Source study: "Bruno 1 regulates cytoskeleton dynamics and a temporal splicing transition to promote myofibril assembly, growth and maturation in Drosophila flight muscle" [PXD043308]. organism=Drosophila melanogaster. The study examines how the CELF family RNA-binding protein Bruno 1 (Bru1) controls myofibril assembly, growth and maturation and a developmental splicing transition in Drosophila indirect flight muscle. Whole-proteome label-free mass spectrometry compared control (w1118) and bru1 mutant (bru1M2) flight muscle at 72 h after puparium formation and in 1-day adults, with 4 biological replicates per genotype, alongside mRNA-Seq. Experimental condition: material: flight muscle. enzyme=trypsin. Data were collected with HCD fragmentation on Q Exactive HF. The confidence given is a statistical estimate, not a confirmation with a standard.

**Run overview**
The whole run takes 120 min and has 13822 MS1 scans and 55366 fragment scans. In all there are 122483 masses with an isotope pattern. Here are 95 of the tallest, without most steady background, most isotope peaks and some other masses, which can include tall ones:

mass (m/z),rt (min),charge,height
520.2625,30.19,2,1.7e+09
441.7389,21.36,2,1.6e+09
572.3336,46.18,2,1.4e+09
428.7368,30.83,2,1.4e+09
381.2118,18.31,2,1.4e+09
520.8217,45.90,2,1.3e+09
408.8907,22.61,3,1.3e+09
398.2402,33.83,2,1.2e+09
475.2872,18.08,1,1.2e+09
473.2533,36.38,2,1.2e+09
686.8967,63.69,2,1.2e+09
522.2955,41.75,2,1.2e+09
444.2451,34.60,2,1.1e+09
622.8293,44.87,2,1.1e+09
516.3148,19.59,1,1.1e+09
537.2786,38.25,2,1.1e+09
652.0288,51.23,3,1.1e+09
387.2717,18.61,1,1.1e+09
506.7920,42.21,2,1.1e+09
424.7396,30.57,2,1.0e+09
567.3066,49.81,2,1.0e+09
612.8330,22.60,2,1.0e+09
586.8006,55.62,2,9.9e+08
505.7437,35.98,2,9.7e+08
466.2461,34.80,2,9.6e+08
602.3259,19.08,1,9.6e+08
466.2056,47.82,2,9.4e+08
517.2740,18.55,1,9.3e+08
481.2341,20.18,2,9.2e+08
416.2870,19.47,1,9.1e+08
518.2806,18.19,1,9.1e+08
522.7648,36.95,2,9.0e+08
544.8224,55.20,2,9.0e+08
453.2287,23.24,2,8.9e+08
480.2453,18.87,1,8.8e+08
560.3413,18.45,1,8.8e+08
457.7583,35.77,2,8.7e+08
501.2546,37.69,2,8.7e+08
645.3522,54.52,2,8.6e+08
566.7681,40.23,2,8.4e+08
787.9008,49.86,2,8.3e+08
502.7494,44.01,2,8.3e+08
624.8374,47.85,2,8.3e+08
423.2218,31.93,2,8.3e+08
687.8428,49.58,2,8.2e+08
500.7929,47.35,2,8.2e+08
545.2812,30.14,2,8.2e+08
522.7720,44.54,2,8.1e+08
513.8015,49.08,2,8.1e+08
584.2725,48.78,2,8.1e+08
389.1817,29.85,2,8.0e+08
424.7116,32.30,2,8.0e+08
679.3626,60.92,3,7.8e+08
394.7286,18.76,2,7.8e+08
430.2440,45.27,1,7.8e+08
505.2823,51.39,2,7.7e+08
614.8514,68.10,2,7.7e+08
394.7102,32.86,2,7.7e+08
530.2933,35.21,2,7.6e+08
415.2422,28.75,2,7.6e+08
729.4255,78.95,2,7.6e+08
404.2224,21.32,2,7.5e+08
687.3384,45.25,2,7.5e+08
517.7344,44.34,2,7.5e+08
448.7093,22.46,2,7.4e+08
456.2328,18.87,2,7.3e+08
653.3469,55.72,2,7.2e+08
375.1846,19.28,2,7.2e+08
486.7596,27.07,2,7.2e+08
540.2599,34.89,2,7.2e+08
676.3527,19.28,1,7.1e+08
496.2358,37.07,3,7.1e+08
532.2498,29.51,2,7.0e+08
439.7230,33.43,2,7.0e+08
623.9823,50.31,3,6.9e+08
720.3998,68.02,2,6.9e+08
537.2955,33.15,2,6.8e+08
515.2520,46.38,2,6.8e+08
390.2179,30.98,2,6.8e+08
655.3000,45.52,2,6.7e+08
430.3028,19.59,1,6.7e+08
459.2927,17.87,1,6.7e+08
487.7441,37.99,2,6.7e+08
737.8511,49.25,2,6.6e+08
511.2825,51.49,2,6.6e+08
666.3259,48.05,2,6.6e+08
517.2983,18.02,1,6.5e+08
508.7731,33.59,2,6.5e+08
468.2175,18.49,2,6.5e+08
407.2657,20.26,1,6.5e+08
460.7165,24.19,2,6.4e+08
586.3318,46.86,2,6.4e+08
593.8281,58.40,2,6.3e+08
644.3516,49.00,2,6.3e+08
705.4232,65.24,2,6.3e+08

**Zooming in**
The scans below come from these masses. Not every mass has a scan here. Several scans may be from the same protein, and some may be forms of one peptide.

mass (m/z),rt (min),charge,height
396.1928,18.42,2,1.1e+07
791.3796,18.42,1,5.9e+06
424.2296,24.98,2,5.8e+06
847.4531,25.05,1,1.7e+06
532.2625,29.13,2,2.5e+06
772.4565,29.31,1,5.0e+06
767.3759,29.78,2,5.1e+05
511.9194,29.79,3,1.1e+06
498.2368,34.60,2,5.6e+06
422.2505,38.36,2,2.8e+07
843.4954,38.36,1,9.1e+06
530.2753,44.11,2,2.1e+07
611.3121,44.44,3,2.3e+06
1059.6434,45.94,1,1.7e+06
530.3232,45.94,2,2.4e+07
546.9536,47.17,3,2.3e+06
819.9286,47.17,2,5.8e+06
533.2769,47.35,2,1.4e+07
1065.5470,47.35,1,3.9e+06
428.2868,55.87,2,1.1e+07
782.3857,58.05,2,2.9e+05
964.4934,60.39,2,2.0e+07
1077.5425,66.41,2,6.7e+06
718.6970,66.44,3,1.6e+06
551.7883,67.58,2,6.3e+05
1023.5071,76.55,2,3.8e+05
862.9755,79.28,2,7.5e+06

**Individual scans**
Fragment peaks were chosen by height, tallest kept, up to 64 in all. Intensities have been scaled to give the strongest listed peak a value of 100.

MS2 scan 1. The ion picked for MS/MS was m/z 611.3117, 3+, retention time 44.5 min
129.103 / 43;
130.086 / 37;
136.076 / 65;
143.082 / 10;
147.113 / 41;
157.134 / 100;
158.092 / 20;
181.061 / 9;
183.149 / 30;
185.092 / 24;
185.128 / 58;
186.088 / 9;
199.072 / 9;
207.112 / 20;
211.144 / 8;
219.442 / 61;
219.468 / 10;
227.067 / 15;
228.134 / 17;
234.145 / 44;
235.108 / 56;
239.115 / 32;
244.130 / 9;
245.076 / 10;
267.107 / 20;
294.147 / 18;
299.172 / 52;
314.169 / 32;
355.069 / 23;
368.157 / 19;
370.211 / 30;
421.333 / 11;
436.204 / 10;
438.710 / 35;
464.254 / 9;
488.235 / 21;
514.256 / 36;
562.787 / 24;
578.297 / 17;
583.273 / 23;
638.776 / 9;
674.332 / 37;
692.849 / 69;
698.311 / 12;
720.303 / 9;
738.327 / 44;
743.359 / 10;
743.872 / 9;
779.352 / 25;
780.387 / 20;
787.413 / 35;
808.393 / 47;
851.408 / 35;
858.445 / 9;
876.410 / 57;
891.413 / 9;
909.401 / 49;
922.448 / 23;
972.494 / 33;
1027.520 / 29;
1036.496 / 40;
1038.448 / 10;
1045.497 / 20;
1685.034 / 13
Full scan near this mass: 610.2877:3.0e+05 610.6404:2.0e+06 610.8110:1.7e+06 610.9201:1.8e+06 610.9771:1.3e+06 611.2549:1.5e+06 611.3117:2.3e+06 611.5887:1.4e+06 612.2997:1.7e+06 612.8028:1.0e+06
Matched peaks:
  147.11 y1 +K
  780.39 y7
  1045.50 y9 +HQ
  692.85 y12++ +PLE
  743.36 y13++ +T
  143.08 b2 +AA
  244.13 b3 +T
  922.45 b9
  129.10 y1-H2O
  130.09 y1-NH3
  891.41 y8-NH3
  514.26 y9-H2O++
Possible sequences:
* AATTTPLEHQGNSDFLK isolated at M+2, 99%

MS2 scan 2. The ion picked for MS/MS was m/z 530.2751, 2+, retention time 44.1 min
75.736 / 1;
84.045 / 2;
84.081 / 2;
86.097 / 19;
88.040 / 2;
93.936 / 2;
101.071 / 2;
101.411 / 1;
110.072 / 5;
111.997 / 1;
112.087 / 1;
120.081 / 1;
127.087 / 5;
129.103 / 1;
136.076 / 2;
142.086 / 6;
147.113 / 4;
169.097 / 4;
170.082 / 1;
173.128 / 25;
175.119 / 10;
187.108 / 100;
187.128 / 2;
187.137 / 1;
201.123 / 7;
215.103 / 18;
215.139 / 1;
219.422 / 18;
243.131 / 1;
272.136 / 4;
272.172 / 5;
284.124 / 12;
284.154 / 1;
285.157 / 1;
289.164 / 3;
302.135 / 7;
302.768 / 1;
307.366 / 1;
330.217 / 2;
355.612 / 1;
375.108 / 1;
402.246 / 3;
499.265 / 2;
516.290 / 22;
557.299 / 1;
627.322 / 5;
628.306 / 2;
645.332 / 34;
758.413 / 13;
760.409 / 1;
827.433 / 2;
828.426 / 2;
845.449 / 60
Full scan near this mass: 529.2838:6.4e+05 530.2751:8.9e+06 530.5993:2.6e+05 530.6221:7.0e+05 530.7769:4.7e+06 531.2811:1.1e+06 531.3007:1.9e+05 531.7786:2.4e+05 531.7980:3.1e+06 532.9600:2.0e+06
Matched peaks:
  175.12 y1 +R
  289.16 y2 +N
  402.25 y3 +I
  516.29 y4 +N
  645.33 y5 +E
  758.41 y6 +L
  845.45 y7 +S
  215.10 b2 +DV
  302.14 b3 +S
  272.14 y2-NH3
  499.27 y4-NH3
  627.32 y5-H2O
  628.31 y5-NH3
  827.43 y7-H2O
  828.43 y7-NH3
  284.12 b3-H2O
  88.04 a1
  187.11 a2
  173.13 internal-SL-CO
  201.12 internal-SL
  84.05 immonium E-H2O
  86.10 immonium L/I
  112.09 immonium R-NH3
Possible sequences:
* DVSLENINR, 99%

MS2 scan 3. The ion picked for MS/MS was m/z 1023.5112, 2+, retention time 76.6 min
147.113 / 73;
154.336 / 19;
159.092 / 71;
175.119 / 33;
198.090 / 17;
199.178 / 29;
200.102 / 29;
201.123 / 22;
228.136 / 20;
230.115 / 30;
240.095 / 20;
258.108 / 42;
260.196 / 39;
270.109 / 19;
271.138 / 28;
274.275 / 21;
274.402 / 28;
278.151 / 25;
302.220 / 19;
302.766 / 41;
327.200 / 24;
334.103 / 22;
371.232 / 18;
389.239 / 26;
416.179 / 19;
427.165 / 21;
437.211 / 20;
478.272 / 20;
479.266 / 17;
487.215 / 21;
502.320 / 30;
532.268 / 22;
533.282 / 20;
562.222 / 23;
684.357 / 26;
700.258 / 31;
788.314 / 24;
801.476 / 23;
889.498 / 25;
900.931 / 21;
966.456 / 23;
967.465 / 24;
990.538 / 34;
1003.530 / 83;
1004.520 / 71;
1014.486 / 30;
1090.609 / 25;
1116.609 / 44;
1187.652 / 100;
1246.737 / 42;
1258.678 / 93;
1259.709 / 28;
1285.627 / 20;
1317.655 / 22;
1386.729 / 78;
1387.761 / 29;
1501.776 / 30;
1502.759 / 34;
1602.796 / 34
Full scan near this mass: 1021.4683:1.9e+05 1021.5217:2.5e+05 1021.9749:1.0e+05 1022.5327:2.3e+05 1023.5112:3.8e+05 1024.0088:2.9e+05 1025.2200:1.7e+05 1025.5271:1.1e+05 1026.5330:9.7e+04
Matched peaks:
  147.11 y1 +K
  260.20 y2 +I
  389.24 y3 +E
  502.32 y4 +L
  801.48 y7 +ALD
  1003.53 y9 +SD
  1116.61 y10 +L
  1187.65 y11 +A
  1258.68 y12 +A
  1386.73 y14 +GA
  1501.78 y15 +D
  1602.80 y16 +T
  258.11 b2 +QE
  788.31 b7
  371.23 y3-H2O
  240.10 b2-H2O
  427.17 b3-NH3
  700.26 b6-NH3
  230.12 a2
  1014.49 parent-H2O++
  200.10 internal-GAA
  201.12 internal-LS
  271.14 internal-GAAA
  327.20 internal-AAAL
  159.09 immonium W
Possible sequences:
* QEWTDGAAALSDALDLEIK, 99%

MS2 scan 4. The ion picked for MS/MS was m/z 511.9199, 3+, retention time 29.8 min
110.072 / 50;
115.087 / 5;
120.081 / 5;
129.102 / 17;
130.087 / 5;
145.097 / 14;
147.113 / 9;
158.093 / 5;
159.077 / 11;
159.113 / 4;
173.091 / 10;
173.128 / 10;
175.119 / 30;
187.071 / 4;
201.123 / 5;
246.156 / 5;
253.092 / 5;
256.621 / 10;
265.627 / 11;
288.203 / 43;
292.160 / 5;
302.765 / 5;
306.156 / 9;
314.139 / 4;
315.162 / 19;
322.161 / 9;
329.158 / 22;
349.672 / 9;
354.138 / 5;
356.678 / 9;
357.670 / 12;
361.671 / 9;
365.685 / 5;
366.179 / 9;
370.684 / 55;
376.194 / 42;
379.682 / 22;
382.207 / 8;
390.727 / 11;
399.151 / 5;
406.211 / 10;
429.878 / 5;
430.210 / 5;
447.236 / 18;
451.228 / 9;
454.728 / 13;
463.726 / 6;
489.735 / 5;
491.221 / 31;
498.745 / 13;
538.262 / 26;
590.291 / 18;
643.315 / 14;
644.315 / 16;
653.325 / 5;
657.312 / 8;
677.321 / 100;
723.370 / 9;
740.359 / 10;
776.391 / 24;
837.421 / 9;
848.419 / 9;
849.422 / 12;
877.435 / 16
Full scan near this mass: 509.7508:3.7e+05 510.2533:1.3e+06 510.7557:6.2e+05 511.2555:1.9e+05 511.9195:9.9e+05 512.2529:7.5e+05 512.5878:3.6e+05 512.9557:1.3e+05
Matched peaks:
  175.12 y1 +R
  376.19 y3 +SN
  491.22 y4 +D
  590.29 y5 +V
  677.32 y6 +S
  776.39 y7 +V
  877.44 y8 +T
  653.33 y12++
  366.18 b3 +LDH
  657.31 b6 +GPH
  329.16 b6++
  379.68 b7++ +T
  158.09 y1-NH3
  498.75 y9-H2O++
  644.32 y12-H2O++
  463.73 b9-H2O++
  201.12 a2
  253.09 internal-DH
  110.07 immonium H
Possible sequences:
* LDHGPHTVSVDSNR, 99%

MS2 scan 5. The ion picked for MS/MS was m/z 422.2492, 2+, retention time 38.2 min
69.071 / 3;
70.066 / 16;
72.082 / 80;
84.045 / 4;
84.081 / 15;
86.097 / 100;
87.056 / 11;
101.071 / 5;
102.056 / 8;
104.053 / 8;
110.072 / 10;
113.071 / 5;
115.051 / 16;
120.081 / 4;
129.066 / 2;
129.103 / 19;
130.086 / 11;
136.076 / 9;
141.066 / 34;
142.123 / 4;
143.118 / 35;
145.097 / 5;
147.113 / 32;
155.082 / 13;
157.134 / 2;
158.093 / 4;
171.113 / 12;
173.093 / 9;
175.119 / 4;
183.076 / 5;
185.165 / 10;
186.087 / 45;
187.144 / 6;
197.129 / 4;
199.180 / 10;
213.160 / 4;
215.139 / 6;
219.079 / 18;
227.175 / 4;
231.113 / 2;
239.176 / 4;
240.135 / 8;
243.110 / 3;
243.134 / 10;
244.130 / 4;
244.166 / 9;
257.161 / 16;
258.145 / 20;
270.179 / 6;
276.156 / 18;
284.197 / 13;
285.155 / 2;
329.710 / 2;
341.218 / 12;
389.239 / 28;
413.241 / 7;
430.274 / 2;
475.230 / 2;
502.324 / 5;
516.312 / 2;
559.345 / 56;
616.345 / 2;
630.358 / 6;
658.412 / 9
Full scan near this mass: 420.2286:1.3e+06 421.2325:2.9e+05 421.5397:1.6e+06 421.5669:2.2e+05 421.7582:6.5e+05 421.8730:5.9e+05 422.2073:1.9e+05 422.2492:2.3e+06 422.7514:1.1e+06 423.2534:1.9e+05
Matched peaks:
  147.11 y1 +K
  276.16 y2 +E
  389.24 y3 +L
  502.32 y4 +I
  559.35 y5 +G
  658.41 y6 +V
  329.71 y6++
  115.05 b2 +GG
  186.09 b3 +A
  285.16 b4 +V
  129.10 y1-H2O
  130.09 y1-NH3
  258.15 y2-H2O
  87.06 a2
  158.09 a3
  257.16 a4
  413.24 parent-H2O++
  101.07 internal-GA-CO
  129.07 internal-GA
  143.12 internal-AV-CO
  171.11 internal-AV
  199.18 internal-IL-CO
  215.14 internal-LE-CO
  227.18 internal-IL
  243.13 internal-LE
  270.18 internal-VGI
  284.20 internal-GIL
  341.22 internal-AVGI
  72.08 immonium V
  84.05 immonium E-H2O
  84.08 immonium K-NH3
  86.10 immonium L/I
  102.06 immonium E
Possible sequences:
* GGAVGILEK, 99%

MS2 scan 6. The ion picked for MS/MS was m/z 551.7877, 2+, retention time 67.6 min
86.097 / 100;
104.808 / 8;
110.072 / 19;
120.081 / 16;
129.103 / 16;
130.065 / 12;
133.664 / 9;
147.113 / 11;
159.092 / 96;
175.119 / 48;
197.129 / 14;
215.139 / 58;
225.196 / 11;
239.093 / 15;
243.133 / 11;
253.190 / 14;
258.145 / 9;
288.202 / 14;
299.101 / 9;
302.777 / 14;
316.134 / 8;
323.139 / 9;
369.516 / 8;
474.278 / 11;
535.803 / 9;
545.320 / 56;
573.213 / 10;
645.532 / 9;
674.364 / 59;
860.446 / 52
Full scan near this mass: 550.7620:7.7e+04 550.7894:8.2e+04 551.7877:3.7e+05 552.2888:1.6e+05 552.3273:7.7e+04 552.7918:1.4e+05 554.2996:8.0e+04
Matched peaks:
  175.12 y1 +R
  288.20 y2 +L
  474.28 y3 +W
  545.32 y4 +A
  674.36 y5 +E
  860.45 y6 +W
  243.13 b2 +EL
  215.14 a2
  86.10 immonium L/I
  159.09 immonium W
Possible sequences:
* ELWEAWLR, 99%

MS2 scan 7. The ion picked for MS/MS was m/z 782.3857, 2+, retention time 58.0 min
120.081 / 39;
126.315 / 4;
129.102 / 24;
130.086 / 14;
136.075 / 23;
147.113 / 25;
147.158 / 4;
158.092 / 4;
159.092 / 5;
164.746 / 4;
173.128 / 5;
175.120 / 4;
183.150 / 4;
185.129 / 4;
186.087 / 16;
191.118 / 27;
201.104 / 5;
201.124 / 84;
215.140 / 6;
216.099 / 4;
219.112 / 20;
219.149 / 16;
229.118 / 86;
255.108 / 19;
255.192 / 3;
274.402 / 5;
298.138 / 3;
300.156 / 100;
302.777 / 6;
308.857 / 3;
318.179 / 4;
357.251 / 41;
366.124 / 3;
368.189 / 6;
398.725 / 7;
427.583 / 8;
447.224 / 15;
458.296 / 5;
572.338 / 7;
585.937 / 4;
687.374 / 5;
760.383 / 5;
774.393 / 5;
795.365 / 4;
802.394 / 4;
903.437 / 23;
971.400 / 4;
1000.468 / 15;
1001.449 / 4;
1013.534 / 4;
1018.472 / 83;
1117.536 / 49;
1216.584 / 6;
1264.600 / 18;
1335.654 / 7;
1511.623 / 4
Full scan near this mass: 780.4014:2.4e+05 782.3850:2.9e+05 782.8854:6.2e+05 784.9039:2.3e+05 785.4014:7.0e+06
Matched peaks:
  147.11 y1 +K
  357.25 y3 +PL
  458.30 y4 +T
  572.34 y5 +N
  687.37 y6 +D
  802.39 y7 +D
  903.44 y8 +T
  1018.47 y9 +D
  1117.54 y10 +V
  1264.60 y11 +F
  1335.65 y12 +A
  229.12 b2 +DL
  300.16 b3 +A
  447.22 b4 +F
  129.10 y1-H2O
  130.09 y1-NH3
  1000.47 y9-H2O
  1001.45 y9-NH3
  201.12 a2
  185.13 internal-LA
  191.12 internal-AF-CO
  216.10 internal-NT
  219.11 internal-AF
  318.18 internal-AFV
  120.08 immonium F
Possible sequences:
* DLAFVDTDDNTPLK, 90%

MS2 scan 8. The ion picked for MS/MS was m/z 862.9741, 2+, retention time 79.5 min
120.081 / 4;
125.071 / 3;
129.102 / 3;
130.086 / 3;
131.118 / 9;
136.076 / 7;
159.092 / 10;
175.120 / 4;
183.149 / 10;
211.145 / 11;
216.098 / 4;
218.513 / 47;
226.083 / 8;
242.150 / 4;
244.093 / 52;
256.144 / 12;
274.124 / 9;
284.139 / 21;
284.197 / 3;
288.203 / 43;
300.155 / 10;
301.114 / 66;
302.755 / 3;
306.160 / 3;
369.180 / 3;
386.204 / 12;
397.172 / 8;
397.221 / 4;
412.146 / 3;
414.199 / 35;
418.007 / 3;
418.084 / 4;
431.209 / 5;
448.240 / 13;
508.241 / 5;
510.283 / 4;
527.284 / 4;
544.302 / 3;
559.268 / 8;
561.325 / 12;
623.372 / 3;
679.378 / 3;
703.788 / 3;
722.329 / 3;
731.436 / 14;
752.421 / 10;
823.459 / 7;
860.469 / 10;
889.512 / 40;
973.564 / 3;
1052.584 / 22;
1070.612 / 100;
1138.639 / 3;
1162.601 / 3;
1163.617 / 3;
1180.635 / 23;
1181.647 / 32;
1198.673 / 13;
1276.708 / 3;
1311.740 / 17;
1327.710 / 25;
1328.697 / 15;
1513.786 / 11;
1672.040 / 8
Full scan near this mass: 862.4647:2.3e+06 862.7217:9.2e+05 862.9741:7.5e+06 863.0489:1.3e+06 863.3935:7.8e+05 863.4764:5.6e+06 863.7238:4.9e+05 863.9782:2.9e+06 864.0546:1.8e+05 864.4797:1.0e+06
Matched peaks:
  448.24 y4
  561.33 y5 +I
  731.44 y7 +GL
  860.47 y8 +E
  973.56 y9 +L
  1070.61 y10 +P
  1198.67 y11 +Q
  1311.74 y12 +L
  244.09 b2 +NE
  301.11 b3 +G
  414.20 b4 +L
  527.28 b5 +L
  129.10 y1-H2O
  130.09 y1-NH3
  431.21 y4-NH3
  544.30 y5-NH3
  1181.65 y11-NH3
  226.08 b2-H2O
  397.17 b4-NH3
  216.10 a2
  386.20 a4
  183.15 internal-PL-CO
  211.15 internal-PL
  242.15 internal-LQ
  284.20 internal-GLL
  300.16 internal-EGL
Possible sequences:
* NEGLLQPLEGLIEATK, 99%

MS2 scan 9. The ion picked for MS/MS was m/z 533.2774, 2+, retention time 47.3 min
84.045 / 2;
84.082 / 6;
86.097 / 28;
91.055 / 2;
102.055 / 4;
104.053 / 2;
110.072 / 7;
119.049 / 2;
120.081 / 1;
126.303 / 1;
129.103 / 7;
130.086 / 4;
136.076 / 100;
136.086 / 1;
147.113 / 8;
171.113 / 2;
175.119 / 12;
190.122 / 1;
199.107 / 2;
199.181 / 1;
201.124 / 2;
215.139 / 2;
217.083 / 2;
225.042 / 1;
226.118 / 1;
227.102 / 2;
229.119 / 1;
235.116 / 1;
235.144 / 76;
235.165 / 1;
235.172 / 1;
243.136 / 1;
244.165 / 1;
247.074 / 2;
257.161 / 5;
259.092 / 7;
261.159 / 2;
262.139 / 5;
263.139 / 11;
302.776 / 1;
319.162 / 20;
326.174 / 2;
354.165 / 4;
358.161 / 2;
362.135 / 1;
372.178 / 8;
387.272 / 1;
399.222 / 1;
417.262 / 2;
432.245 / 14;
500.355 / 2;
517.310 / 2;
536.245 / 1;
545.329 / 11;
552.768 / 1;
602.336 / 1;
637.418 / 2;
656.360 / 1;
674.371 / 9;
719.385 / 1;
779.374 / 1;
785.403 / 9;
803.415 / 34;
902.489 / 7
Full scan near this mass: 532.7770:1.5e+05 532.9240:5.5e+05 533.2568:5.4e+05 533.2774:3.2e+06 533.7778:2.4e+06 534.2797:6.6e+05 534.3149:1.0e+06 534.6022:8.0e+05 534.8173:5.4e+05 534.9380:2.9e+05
Matched peaks:
  147.11 y1 +K
  262.14 y2 +D
  319.16 y3 +G
  432.25 y4 +L
  545.33 y5 +L
  674.37 y6 +E
  803.42 y7 +E
  902.49 y8 +V
  263.14 b2 +YV
  129.10 y1-H2O
  130.09 y1-NH3
  656.36 y6-H2O
  785.40 y7-H2O
  235.14 a2
  171.11 internal-LG
  201.12 internal-VE-CO
  215.14 internal-EL-CO
  229.12 internal-VE
  243.14 internal-EL
  259.09 internal-EE
  354.17 internal-EEL-H2O
  358.16 internal-VEE
  372.18 internal-EEL
  399.22 internal-LLGD
  84.05 immonium E-H2O
  84.08 immonium K-NH3
  86.10 immonium L/I
  102.06 immonium E
  136.08 immonium Y
Possible sequences:
* YVEELLGDK, 99%

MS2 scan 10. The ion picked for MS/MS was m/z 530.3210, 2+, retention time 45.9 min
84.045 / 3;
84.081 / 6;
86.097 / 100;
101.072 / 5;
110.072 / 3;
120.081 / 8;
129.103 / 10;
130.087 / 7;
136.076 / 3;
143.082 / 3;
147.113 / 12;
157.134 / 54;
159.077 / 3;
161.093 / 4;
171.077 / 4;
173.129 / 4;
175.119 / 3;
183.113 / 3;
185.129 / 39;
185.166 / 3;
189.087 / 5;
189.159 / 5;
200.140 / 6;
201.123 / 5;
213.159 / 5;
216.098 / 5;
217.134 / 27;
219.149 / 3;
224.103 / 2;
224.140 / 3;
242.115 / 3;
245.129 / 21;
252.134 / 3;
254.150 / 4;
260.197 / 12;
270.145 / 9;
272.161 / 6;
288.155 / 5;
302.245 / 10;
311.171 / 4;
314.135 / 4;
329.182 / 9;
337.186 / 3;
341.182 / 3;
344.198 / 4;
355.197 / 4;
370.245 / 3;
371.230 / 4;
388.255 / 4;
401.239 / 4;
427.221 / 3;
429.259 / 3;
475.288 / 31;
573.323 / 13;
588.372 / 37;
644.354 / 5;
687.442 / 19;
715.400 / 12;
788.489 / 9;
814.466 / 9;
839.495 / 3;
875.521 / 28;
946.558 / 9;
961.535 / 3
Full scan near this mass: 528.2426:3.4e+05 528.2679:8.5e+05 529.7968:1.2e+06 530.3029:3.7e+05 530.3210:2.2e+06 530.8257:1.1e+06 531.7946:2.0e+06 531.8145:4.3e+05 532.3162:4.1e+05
Matched peaks:
  147.11 y1 +K
  260.20 y2 +L
  388.26 y3 +Q
  475.29 y4 +S
  588.37 y5 +I
  687.44 y6 +V
  788.49 y7 +T
  875.52 y8 +S
  946.56 y9 +A
  185.13 b2 +LA
  272.16 b3 +S
  129.10 y1-H2O
  130.09 y1-NH3
  370.25 y3-H2O
  371.23 y3-NH3
  429.26 y8-H2O++
  254.15 b3-H2O
  355.20 b4-H2O
  157.13 a2
  159.08 internal-AS
  161.09 internal-ST-CO
  171.08 internal-ST-H2O
  173.13 internal-TV-CO
  183.11 internal-TV-H2O
  185.17 internal-VI-CO
  189.09 internal-ST
  201.12 internal-TV
  213.16 internal-VI
  216.10 internal-SQ
  270.15 internal-STV-H2O
  288.16 internal-STV
  311.17 internal-ISQ-H2O
  329.18 internal-ISQ
  401.24 internal-STVI
  84.05 immonium Q-NH3
  84.08 immonium K-NH3
  86.10 immonium L/I
  101.07 immonium Q
Possible sequences:
* LASTVISQLK, 90%

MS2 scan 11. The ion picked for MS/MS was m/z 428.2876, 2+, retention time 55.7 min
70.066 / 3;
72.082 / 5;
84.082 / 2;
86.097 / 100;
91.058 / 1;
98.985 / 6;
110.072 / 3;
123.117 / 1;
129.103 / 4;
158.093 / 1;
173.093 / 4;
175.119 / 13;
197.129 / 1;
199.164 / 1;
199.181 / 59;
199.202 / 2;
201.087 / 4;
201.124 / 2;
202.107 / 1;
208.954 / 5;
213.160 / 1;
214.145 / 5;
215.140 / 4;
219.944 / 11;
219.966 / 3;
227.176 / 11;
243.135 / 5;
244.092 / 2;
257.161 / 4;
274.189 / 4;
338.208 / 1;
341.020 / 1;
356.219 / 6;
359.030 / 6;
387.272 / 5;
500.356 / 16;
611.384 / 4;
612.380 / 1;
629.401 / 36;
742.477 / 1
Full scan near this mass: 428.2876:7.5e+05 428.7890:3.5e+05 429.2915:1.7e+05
Matched peaks:
  175.12 y1 +R
  274.19 y2 +V
  387.27 y3 +L
  500.36 y4 +L
  629.40 y5 +E
  227.18 b2 +LI
  356.22 b3 +E
  158.09 y1-NH3
  257.16 y2-NH3
  611.38 y5-H2O
  338.21 b3-H2O
  199.18 a2
  213.16 internal-LV
  215.14 internal-IE-CO
  243.14 internal-IE
  72.08 immonium V
  86.10 immonium L/I
Possible sequences:
* LIELLVR, 99%

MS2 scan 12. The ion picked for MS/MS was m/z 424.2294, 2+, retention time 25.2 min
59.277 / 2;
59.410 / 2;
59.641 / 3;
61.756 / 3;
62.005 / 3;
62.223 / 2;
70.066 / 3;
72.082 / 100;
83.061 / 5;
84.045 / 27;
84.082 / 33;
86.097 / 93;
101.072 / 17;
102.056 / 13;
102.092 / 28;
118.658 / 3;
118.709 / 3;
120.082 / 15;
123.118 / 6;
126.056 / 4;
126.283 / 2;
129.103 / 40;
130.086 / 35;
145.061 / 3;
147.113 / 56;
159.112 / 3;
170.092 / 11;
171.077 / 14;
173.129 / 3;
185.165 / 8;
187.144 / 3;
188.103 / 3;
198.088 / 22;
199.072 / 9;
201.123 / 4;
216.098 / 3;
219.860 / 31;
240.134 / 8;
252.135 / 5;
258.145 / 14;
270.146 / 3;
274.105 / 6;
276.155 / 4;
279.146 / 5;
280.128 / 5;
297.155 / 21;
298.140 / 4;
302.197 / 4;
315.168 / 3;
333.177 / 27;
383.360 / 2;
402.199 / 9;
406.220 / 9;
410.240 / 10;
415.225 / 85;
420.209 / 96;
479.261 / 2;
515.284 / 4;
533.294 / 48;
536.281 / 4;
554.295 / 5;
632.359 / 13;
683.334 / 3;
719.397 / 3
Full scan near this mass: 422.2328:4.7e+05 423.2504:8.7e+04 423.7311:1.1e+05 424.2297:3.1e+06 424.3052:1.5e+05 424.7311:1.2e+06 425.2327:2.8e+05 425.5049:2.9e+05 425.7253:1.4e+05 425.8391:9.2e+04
Matched peaks:
  147.11 y1 +K
  276.16 y2 +E
  333.18 y3 +G
  420.21 y4 +S
  533.29 y5 +L
  632.36 y6 +V
  719.40 y7 +S
  216.10 b2 +QS
  315.17 b3 +V
  515.28 b5 +LS
  129.10 y1-H2O
  130.09 y1-NH3
  258.15 y2-H2O
  402.20 y4-H2O
  198.09 b2-H2O
  199.07 b2-NH3
  297.16 b3-H2O
  298.14 b3-NH3
  410.24 b4-H2O
  554.30 b6-H2O
  683.33 b7-H2O
  101.07 a1
  188.10 a2
  415.23 parent-H2O++
  145.06 internal-SG
  173.13 internal-LS-CO
  201.12 internal-LS
  274.11 internal-SGE
  72.08 immonium V
  84.05 immonium E-H2O
  84.08 immonium K-NH3
  86.10 immonium L/I
  102.06 immonium E
Possible sequences:
* QSVLSGEK, 99%

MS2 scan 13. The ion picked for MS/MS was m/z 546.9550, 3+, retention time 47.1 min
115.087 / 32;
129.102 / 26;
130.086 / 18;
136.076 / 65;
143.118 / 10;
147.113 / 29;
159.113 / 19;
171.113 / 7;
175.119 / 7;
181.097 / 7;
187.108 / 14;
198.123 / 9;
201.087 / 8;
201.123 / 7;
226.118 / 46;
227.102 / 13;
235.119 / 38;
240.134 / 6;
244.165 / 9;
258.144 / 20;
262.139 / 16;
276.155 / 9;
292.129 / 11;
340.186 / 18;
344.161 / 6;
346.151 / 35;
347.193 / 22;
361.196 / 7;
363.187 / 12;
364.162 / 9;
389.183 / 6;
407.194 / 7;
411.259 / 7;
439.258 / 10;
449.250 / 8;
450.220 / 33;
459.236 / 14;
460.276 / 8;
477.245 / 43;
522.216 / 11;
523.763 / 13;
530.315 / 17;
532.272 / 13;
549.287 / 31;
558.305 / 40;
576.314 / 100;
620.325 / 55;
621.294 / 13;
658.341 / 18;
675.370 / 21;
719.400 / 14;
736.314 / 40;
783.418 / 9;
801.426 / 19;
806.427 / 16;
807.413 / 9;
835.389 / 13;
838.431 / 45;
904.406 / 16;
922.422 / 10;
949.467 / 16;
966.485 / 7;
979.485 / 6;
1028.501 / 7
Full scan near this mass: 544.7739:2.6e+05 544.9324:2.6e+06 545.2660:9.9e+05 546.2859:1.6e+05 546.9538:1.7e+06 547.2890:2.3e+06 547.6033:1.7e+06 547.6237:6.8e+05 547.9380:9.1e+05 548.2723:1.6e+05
Matched peaks:
  147.11 y1 +K
  276.16 y2 +E
  347.19 y3 +A
  460.28 y4 +L
  675.37 y6 +QS
  838.43 y7 +Y
  966.49 y8 +Q
  532.27 y9++ +P
  235.12 b2 +HP
  364.16 b3 +E
  477.25 b4 +L
  576.31 b5 +V
  801.43 b7 +PQ
  129.10 y1-H2O
  130.09 y1-NH3
  258.14 y2-H2O
  658.34 y6-NH3
  949.47 y8-NH3
  523.76 y9-NH3++
  346.15 b3-H2O
  459.24 b4-H2O
  558.31 b5-H2O
  783.42 b7-H2O
  449.25 a4
  198.12 internal-PQ-CO
  201.09 internal-AE
  201.12 internal-SL
  226.12 internal-PQ
  227.10 internal-PE
  292.13 internal-QY
  340.19 internal-PEL
  389.18 internal-PQY
  439.26 internal-PELV
  136.08 immonium Y
Possible sequences:
* HPELVPQYQSLAEK, 99%
Likely interfering peptide: KYDDVDVSVAVSTDK (3+, m/z 547.61): y2 262.14, y3 363.19, b3 407.19, y4 450.22, b4 522.22, y5 549.29, y6 620.33, b6 736.31, y8 806.43, b7 835.39

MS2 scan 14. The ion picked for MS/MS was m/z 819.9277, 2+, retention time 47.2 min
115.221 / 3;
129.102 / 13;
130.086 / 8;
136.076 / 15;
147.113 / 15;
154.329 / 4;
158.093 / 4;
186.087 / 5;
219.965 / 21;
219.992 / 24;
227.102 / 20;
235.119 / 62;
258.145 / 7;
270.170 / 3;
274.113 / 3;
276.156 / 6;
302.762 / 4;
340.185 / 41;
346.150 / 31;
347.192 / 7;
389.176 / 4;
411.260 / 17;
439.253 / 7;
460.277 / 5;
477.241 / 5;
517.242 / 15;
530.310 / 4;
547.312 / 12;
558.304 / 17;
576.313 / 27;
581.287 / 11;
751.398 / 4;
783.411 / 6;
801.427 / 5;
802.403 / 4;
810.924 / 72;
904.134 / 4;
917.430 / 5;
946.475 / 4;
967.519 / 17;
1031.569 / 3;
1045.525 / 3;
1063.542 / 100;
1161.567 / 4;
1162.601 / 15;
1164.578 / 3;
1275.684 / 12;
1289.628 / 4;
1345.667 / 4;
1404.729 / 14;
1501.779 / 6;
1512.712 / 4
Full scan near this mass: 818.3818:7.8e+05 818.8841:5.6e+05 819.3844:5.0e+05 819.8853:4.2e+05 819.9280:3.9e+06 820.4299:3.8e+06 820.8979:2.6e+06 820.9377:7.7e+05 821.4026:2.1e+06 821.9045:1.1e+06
Same neutral mass as scan 13, at another charge and at about the same time. Shared peaks include that scan's b2, b4, b5, b7, y1, y2, y3 and y4.
Matched peaks:
  147.11 y1 +K
  276.16 y2 +E
  347.19 y3 +A
  460.28 y4 +L
  547.31 y5 +S
  1063.54 y9
  1162.60 y10 +V
  1275.68 y11 +L
  1404.73 y12 +E
  1501.78 y13 +P
  751.40 y13++
  235.12 b2 +HP
  477.24 b4 +EL
  576.31 b5 +V
  801.43 b7 +PQ
  129.10 y1-H2O
  130.09 y1-NH3
  258.15 y2-H2O
  1045.53 y9-H2O
  346.15 b3-H2O
  558.30 b5-H2O
  783.41 b7-H2O
  946.48 b8-H2O
  1161.57 b10-H2O
  581.29 b10-H2O++
  810.92 parent-H2O++
  227.10 internal-PE
  340.19 internal-PEL
  439.25 internal-PELV
  517.24 internal-PQYQ
  136.08 immonium Y
Possible sequences:
* HPELVPQYQSLAEK, 99%

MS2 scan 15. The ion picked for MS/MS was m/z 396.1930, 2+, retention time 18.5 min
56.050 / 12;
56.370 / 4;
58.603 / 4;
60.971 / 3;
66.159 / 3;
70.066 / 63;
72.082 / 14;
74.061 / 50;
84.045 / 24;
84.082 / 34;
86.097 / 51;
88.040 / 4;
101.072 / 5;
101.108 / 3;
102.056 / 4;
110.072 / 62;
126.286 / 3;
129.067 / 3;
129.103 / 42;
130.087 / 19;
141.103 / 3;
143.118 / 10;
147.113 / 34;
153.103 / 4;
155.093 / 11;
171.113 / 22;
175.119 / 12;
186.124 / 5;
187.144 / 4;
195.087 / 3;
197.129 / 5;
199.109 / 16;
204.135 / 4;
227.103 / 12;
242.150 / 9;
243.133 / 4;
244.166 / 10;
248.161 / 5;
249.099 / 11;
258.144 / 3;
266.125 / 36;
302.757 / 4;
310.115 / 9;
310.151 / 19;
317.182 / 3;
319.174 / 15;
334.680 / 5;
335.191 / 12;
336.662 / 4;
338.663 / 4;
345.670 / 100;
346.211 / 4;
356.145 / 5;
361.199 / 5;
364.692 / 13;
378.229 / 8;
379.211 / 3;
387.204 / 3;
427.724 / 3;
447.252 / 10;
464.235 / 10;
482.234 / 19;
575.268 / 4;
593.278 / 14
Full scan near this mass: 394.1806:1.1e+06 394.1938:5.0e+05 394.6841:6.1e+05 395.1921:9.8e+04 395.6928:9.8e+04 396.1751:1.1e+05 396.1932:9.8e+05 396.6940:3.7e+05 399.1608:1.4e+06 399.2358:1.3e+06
Matched peaks:
  147.11 y1 +K
  248.16 y2 +T
  335.19 y3 +S
  464.24 y4 +E
  593.28 y5 +E
  345.67 y6++ +P
  199.11 b2 +TP
  129.10 y1-H2O
  130.09 y1-NH3
  317.18 y3-H2O
  575.27 y5-H2O
  336.66 y6-H2O++
  74.06 a1
  171.11 a2
  356.15 internal-PEE
  70.07 immonium P
  84.05 immonium E-H2O
  84.08 immonium K-NH3
  101.11 immonium K
  102.06 immonium E
Possible sequences:
* TPEESTK, 99%

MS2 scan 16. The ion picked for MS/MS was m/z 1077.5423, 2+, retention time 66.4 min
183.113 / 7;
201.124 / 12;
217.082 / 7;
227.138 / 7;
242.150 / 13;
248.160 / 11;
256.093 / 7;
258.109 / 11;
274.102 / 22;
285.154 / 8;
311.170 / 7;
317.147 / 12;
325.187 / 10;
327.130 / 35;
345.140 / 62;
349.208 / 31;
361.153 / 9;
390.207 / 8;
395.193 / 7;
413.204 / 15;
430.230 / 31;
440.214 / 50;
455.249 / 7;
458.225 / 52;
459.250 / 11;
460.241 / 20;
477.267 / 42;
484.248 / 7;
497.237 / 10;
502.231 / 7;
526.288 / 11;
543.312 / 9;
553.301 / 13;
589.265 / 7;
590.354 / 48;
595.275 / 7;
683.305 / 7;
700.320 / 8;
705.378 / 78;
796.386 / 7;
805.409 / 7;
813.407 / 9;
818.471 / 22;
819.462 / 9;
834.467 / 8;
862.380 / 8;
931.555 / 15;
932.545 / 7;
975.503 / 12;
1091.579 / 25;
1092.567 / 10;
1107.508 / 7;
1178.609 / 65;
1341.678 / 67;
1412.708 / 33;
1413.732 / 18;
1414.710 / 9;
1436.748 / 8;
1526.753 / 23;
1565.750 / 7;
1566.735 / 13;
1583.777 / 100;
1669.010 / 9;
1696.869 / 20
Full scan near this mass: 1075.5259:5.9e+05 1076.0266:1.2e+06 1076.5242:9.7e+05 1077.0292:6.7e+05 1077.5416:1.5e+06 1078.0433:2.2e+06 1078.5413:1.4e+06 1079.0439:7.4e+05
Matched peaks:
  248.16 y2 +TK
  349.21 y3 +T
  477.27 y4 +Q
  590.35 y5 +I
  705.38 y6 +D
  818.47 y7 +I
  931.56 y8 +L
  1091.58 y9 +C(cam)
  1178.61 y10 +S
  1341.68 y11 +Y
  1412.71 y12 +A
  1526.75 y13 +N
  1583.78 y14 +G
  1696.87 y15 +I
  201.12 b2 +IS
  458.23 b5 +EGA
  813.41 b9
  459.25 y4-H2O
  460.24 y4-NH3
  1565.75 y14-H2O
  1566.74 y14-NH3
  183.11 b2-H2O
  440.21 b5-H2O
  553.30 b6-H2O
  796.39 b9-NH3
  430.23 a5
  217.08 internal-SE
  242.15 internal-IQ
  256.09 internal-SEG-H2O
  258.11 internal-EGA
  274.10 internal-SEG
  285.15 internal-IGN
  345.14 internal-SEGA
  361.15 internal-SC(cam)L
  502.23 internal-C(cam)LID
Possible sequences:
* ISEGAIGNAYSC(cam)LIDIQTTK, 99%

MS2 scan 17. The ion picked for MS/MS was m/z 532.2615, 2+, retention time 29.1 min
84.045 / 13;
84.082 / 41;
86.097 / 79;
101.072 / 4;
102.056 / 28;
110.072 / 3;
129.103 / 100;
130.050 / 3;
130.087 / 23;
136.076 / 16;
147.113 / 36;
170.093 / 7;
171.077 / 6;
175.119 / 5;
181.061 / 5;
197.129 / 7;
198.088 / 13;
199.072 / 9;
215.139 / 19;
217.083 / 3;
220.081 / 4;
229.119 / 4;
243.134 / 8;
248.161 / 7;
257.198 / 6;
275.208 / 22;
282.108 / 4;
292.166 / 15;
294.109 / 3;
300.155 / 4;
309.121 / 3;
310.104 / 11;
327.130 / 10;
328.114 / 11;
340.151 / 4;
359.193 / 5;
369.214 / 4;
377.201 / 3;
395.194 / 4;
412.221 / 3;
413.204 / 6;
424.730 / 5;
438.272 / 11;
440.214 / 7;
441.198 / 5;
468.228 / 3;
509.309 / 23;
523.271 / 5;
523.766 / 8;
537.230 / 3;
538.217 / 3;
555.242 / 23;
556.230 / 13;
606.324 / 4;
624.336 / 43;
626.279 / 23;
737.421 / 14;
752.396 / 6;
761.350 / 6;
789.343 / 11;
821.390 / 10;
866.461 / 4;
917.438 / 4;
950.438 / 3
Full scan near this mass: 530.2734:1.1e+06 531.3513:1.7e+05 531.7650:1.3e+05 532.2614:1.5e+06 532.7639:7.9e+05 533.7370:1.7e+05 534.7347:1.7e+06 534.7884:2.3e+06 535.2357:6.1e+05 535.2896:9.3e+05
Matched peaks:
  147.11 y1 +K
  248.16 y2 +T
  377.20 y3 +E
  821.39 y7
  950.44 y8 +E
  243.13 b2 +LE
  129.10 y1-H2O
  130.09 y1-NH3
  359.19 y3-H2O
  340.15 b3-H2O
  215.14 a2
  84.05 immonium E-H2O
  84.08 immonium K-NH3
  86.10 immonium L/I
  102.06 immonium E
Possible sequences:
* LEDETVETK, 99%

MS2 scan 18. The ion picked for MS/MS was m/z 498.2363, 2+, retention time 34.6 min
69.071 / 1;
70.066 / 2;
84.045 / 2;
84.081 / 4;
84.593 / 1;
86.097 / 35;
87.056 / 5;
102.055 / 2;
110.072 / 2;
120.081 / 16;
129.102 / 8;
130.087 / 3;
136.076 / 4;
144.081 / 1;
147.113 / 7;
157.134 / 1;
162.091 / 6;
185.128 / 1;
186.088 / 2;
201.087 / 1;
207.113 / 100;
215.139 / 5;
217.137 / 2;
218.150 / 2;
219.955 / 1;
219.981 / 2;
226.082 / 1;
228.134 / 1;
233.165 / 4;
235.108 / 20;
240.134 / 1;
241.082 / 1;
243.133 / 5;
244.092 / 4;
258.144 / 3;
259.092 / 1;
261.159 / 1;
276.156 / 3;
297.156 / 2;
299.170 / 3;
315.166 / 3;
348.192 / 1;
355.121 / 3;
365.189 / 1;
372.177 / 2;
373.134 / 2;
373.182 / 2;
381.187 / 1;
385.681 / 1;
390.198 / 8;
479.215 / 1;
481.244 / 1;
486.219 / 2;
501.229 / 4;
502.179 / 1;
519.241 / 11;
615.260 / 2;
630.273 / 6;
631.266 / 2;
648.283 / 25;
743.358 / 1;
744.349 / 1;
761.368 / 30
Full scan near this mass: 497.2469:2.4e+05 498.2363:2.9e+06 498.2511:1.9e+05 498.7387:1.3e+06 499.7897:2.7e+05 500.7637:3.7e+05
Matched peaks:
  147.11 y1 +K
  276.16 y2 +E
  390.20 y3 +N
  519.24 y4 +E
  648.28 y5 +E
  761.37 y6 +I
  381.19 y6++
  235.11 b2 +SF
  348.19 b3 +I
  129.10 y1-H2O
  130.09 y1-NH3
  258.14 y2-H2O
  501.23 y4-H2O
  630.27 y5-H2O
  743.36 y6-H2O
  207.11 a2
  215.14 internal-IE-CO
  226.08 internal-EN-H2O
  233.17 internal-FI-CO
  241.08 internal-EE-H2O
  243.13 internal-IE
  244.09 internal-EN
  259.09 internal-EE
  261.16 internal-FI
  372.18 internal-IEE
  373.13 internal-EEN
  486.22 internal-IEEN
  502.18 internal-EENE
  84.05 immonium E-H2O
  84.08 immonium K-NH3
  86.10 immonium L/I
  87.06 immonium N
  102.06 immonium E
  120.08 immonium F
Possible sequences:
* SFIEENEK, 99%

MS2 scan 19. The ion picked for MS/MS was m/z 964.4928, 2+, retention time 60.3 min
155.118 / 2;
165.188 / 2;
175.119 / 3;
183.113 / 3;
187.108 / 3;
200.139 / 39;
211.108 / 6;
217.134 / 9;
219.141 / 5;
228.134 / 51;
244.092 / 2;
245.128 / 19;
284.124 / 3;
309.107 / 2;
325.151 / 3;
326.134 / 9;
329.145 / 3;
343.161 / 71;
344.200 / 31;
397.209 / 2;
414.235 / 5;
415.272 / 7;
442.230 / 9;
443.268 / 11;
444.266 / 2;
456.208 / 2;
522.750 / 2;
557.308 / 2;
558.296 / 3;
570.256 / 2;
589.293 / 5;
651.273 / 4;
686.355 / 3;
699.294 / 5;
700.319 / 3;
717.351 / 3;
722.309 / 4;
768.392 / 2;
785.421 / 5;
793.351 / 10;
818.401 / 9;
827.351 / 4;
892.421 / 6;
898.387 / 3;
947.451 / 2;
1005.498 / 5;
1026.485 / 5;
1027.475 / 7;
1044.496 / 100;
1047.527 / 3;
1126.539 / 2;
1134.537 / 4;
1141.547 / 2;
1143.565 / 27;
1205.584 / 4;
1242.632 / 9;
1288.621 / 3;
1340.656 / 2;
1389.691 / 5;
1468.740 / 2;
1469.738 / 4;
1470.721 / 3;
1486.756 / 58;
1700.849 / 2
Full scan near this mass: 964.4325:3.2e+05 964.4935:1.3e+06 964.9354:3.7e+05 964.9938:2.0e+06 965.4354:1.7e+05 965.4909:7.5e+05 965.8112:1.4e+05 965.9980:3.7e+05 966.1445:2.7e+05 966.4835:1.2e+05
Matched peaks:
  589.29 y5
  717.35 y6 +Q
  818.40 y7 +T
  947.45 y8 +E
  1044.50 y9 +P
  522.75 y9++
  1143.57 y10 +V
  1242.63 y11 +V
  1389.69 y12 +F
  1486.76 y13 +P
  1700.85 y15 +DV
  228.13 b2 +NI
  343.16 b3 +D
  442.23 b4 +V
  686.36 b6 +PF
  785.42 b7 +V
  1026.49 y9-H2O
  1027.48 y9-NH3
  1126.54 y10-NH3
  1468.74 y13-H2O
  1469.74 y13-NH3
  211.11 b2-NH3
  325.15 b3-H2O
  326.13 b3-NH3
  768.39 b7-NH3
  200.14 a2
  414.24 a4
  217.13 internal-PF-CO
  244.09 internal-NE
  245.13 internal-PF
  329.15 internal-EQA
  344.20 internal-VPF
  443.27 internal-VPFV
  456.21 internal-PETQ
  570.26 internal-PETQN
  699.29 internal-PETQNE
Possible sequences:
* NIDVPFVVPETQNEQAK, 99%

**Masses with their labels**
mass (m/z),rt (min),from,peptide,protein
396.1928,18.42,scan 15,TPEESTK,bsf
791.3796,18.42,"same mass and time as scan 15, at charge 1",TPEESTK,bsf
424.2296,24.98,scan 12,QSVLSGEK,bsf
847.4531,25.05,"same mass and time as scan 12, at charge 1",QSVLSGEK,bsf
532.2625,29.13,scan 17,LEDETVETK,uex
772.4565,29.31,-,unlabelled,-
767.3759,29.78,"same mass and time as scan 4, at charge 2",LDHGPHTVSVDSNR,Stim
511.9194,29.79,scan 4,LDHGPHTVSVDSNR,Stim
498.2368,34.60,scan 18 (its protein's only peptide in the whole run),SFIEENEK,Ggamma30A (rests on one peptide)
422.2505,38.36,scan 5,GGAVGILEK,bsf
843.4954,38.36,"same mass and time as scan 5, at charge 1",GGAVGILEK,bsf
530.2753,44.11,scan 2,DVSLENINR,bsf
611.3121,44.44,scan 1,AATTTPLEHQGNSDFLK isolated at M+2,uex
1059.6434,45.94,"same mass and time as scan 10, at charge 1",LASTVISQLK,bsf
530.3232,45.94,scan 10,LASTVISQLK,bsf
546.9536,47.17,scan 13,HPELVPQYQSLAEK,bsf
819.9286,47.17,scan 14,HPELVPQYQSLAEK,bsf
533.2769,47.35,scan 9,YVEELLGDK,bsf
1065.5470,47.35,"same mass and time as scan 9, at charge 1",YVEELLGDK,bsf
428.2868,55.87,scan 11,LIELLVR,bsf
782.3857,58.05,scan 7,DLAFVDTDDNTPLK,uex
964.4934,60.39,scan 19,NIDVPFVVPETQNEQAK,bsf
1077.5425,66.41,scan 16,ISEGAIGNAYSC(cam)LIDIQTTK,bsf
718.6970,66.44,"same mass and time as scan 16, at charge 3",ISEGAIGNAYSC(cam)LIDIQTTK,bsf
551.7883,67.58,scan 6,ELWEAWLR,Stim
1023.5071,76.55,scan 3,QEWTDGAAALSDALDLEIK,Fer1HCH
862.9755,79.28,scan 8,NEGLLQPLEGLIEATK,bsf

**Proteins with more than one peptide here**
- Scans 1, 7 and 17: 3 peptides of Unextended protein (uex, A0A0B7P9G0). These scans cover residues 63-71, 160-176 and 429-442 of its 834 residues.
- Scans 2, 5, 8, 9, 10, 11, 12, 13, 14, 15, 16 and 19: 11 peptides of Leucine-rich PPR motif-containing protein, mitochondrial (bsf, Q9VJ86). These scans cover residues 935-950, 1007-1023, 1092-1099, 1108-1114, 1124-1132, 1203-1209, 1217-1239, 1296-1305, 1309-1328 and 1344-1352 of its 1412 residues.
- Scans 4 and 6: 2 peptides of Stromal interaction molecule homolog (Stim, P83094). These scans cover residues 24-37 and 200-207 of its 570 residues.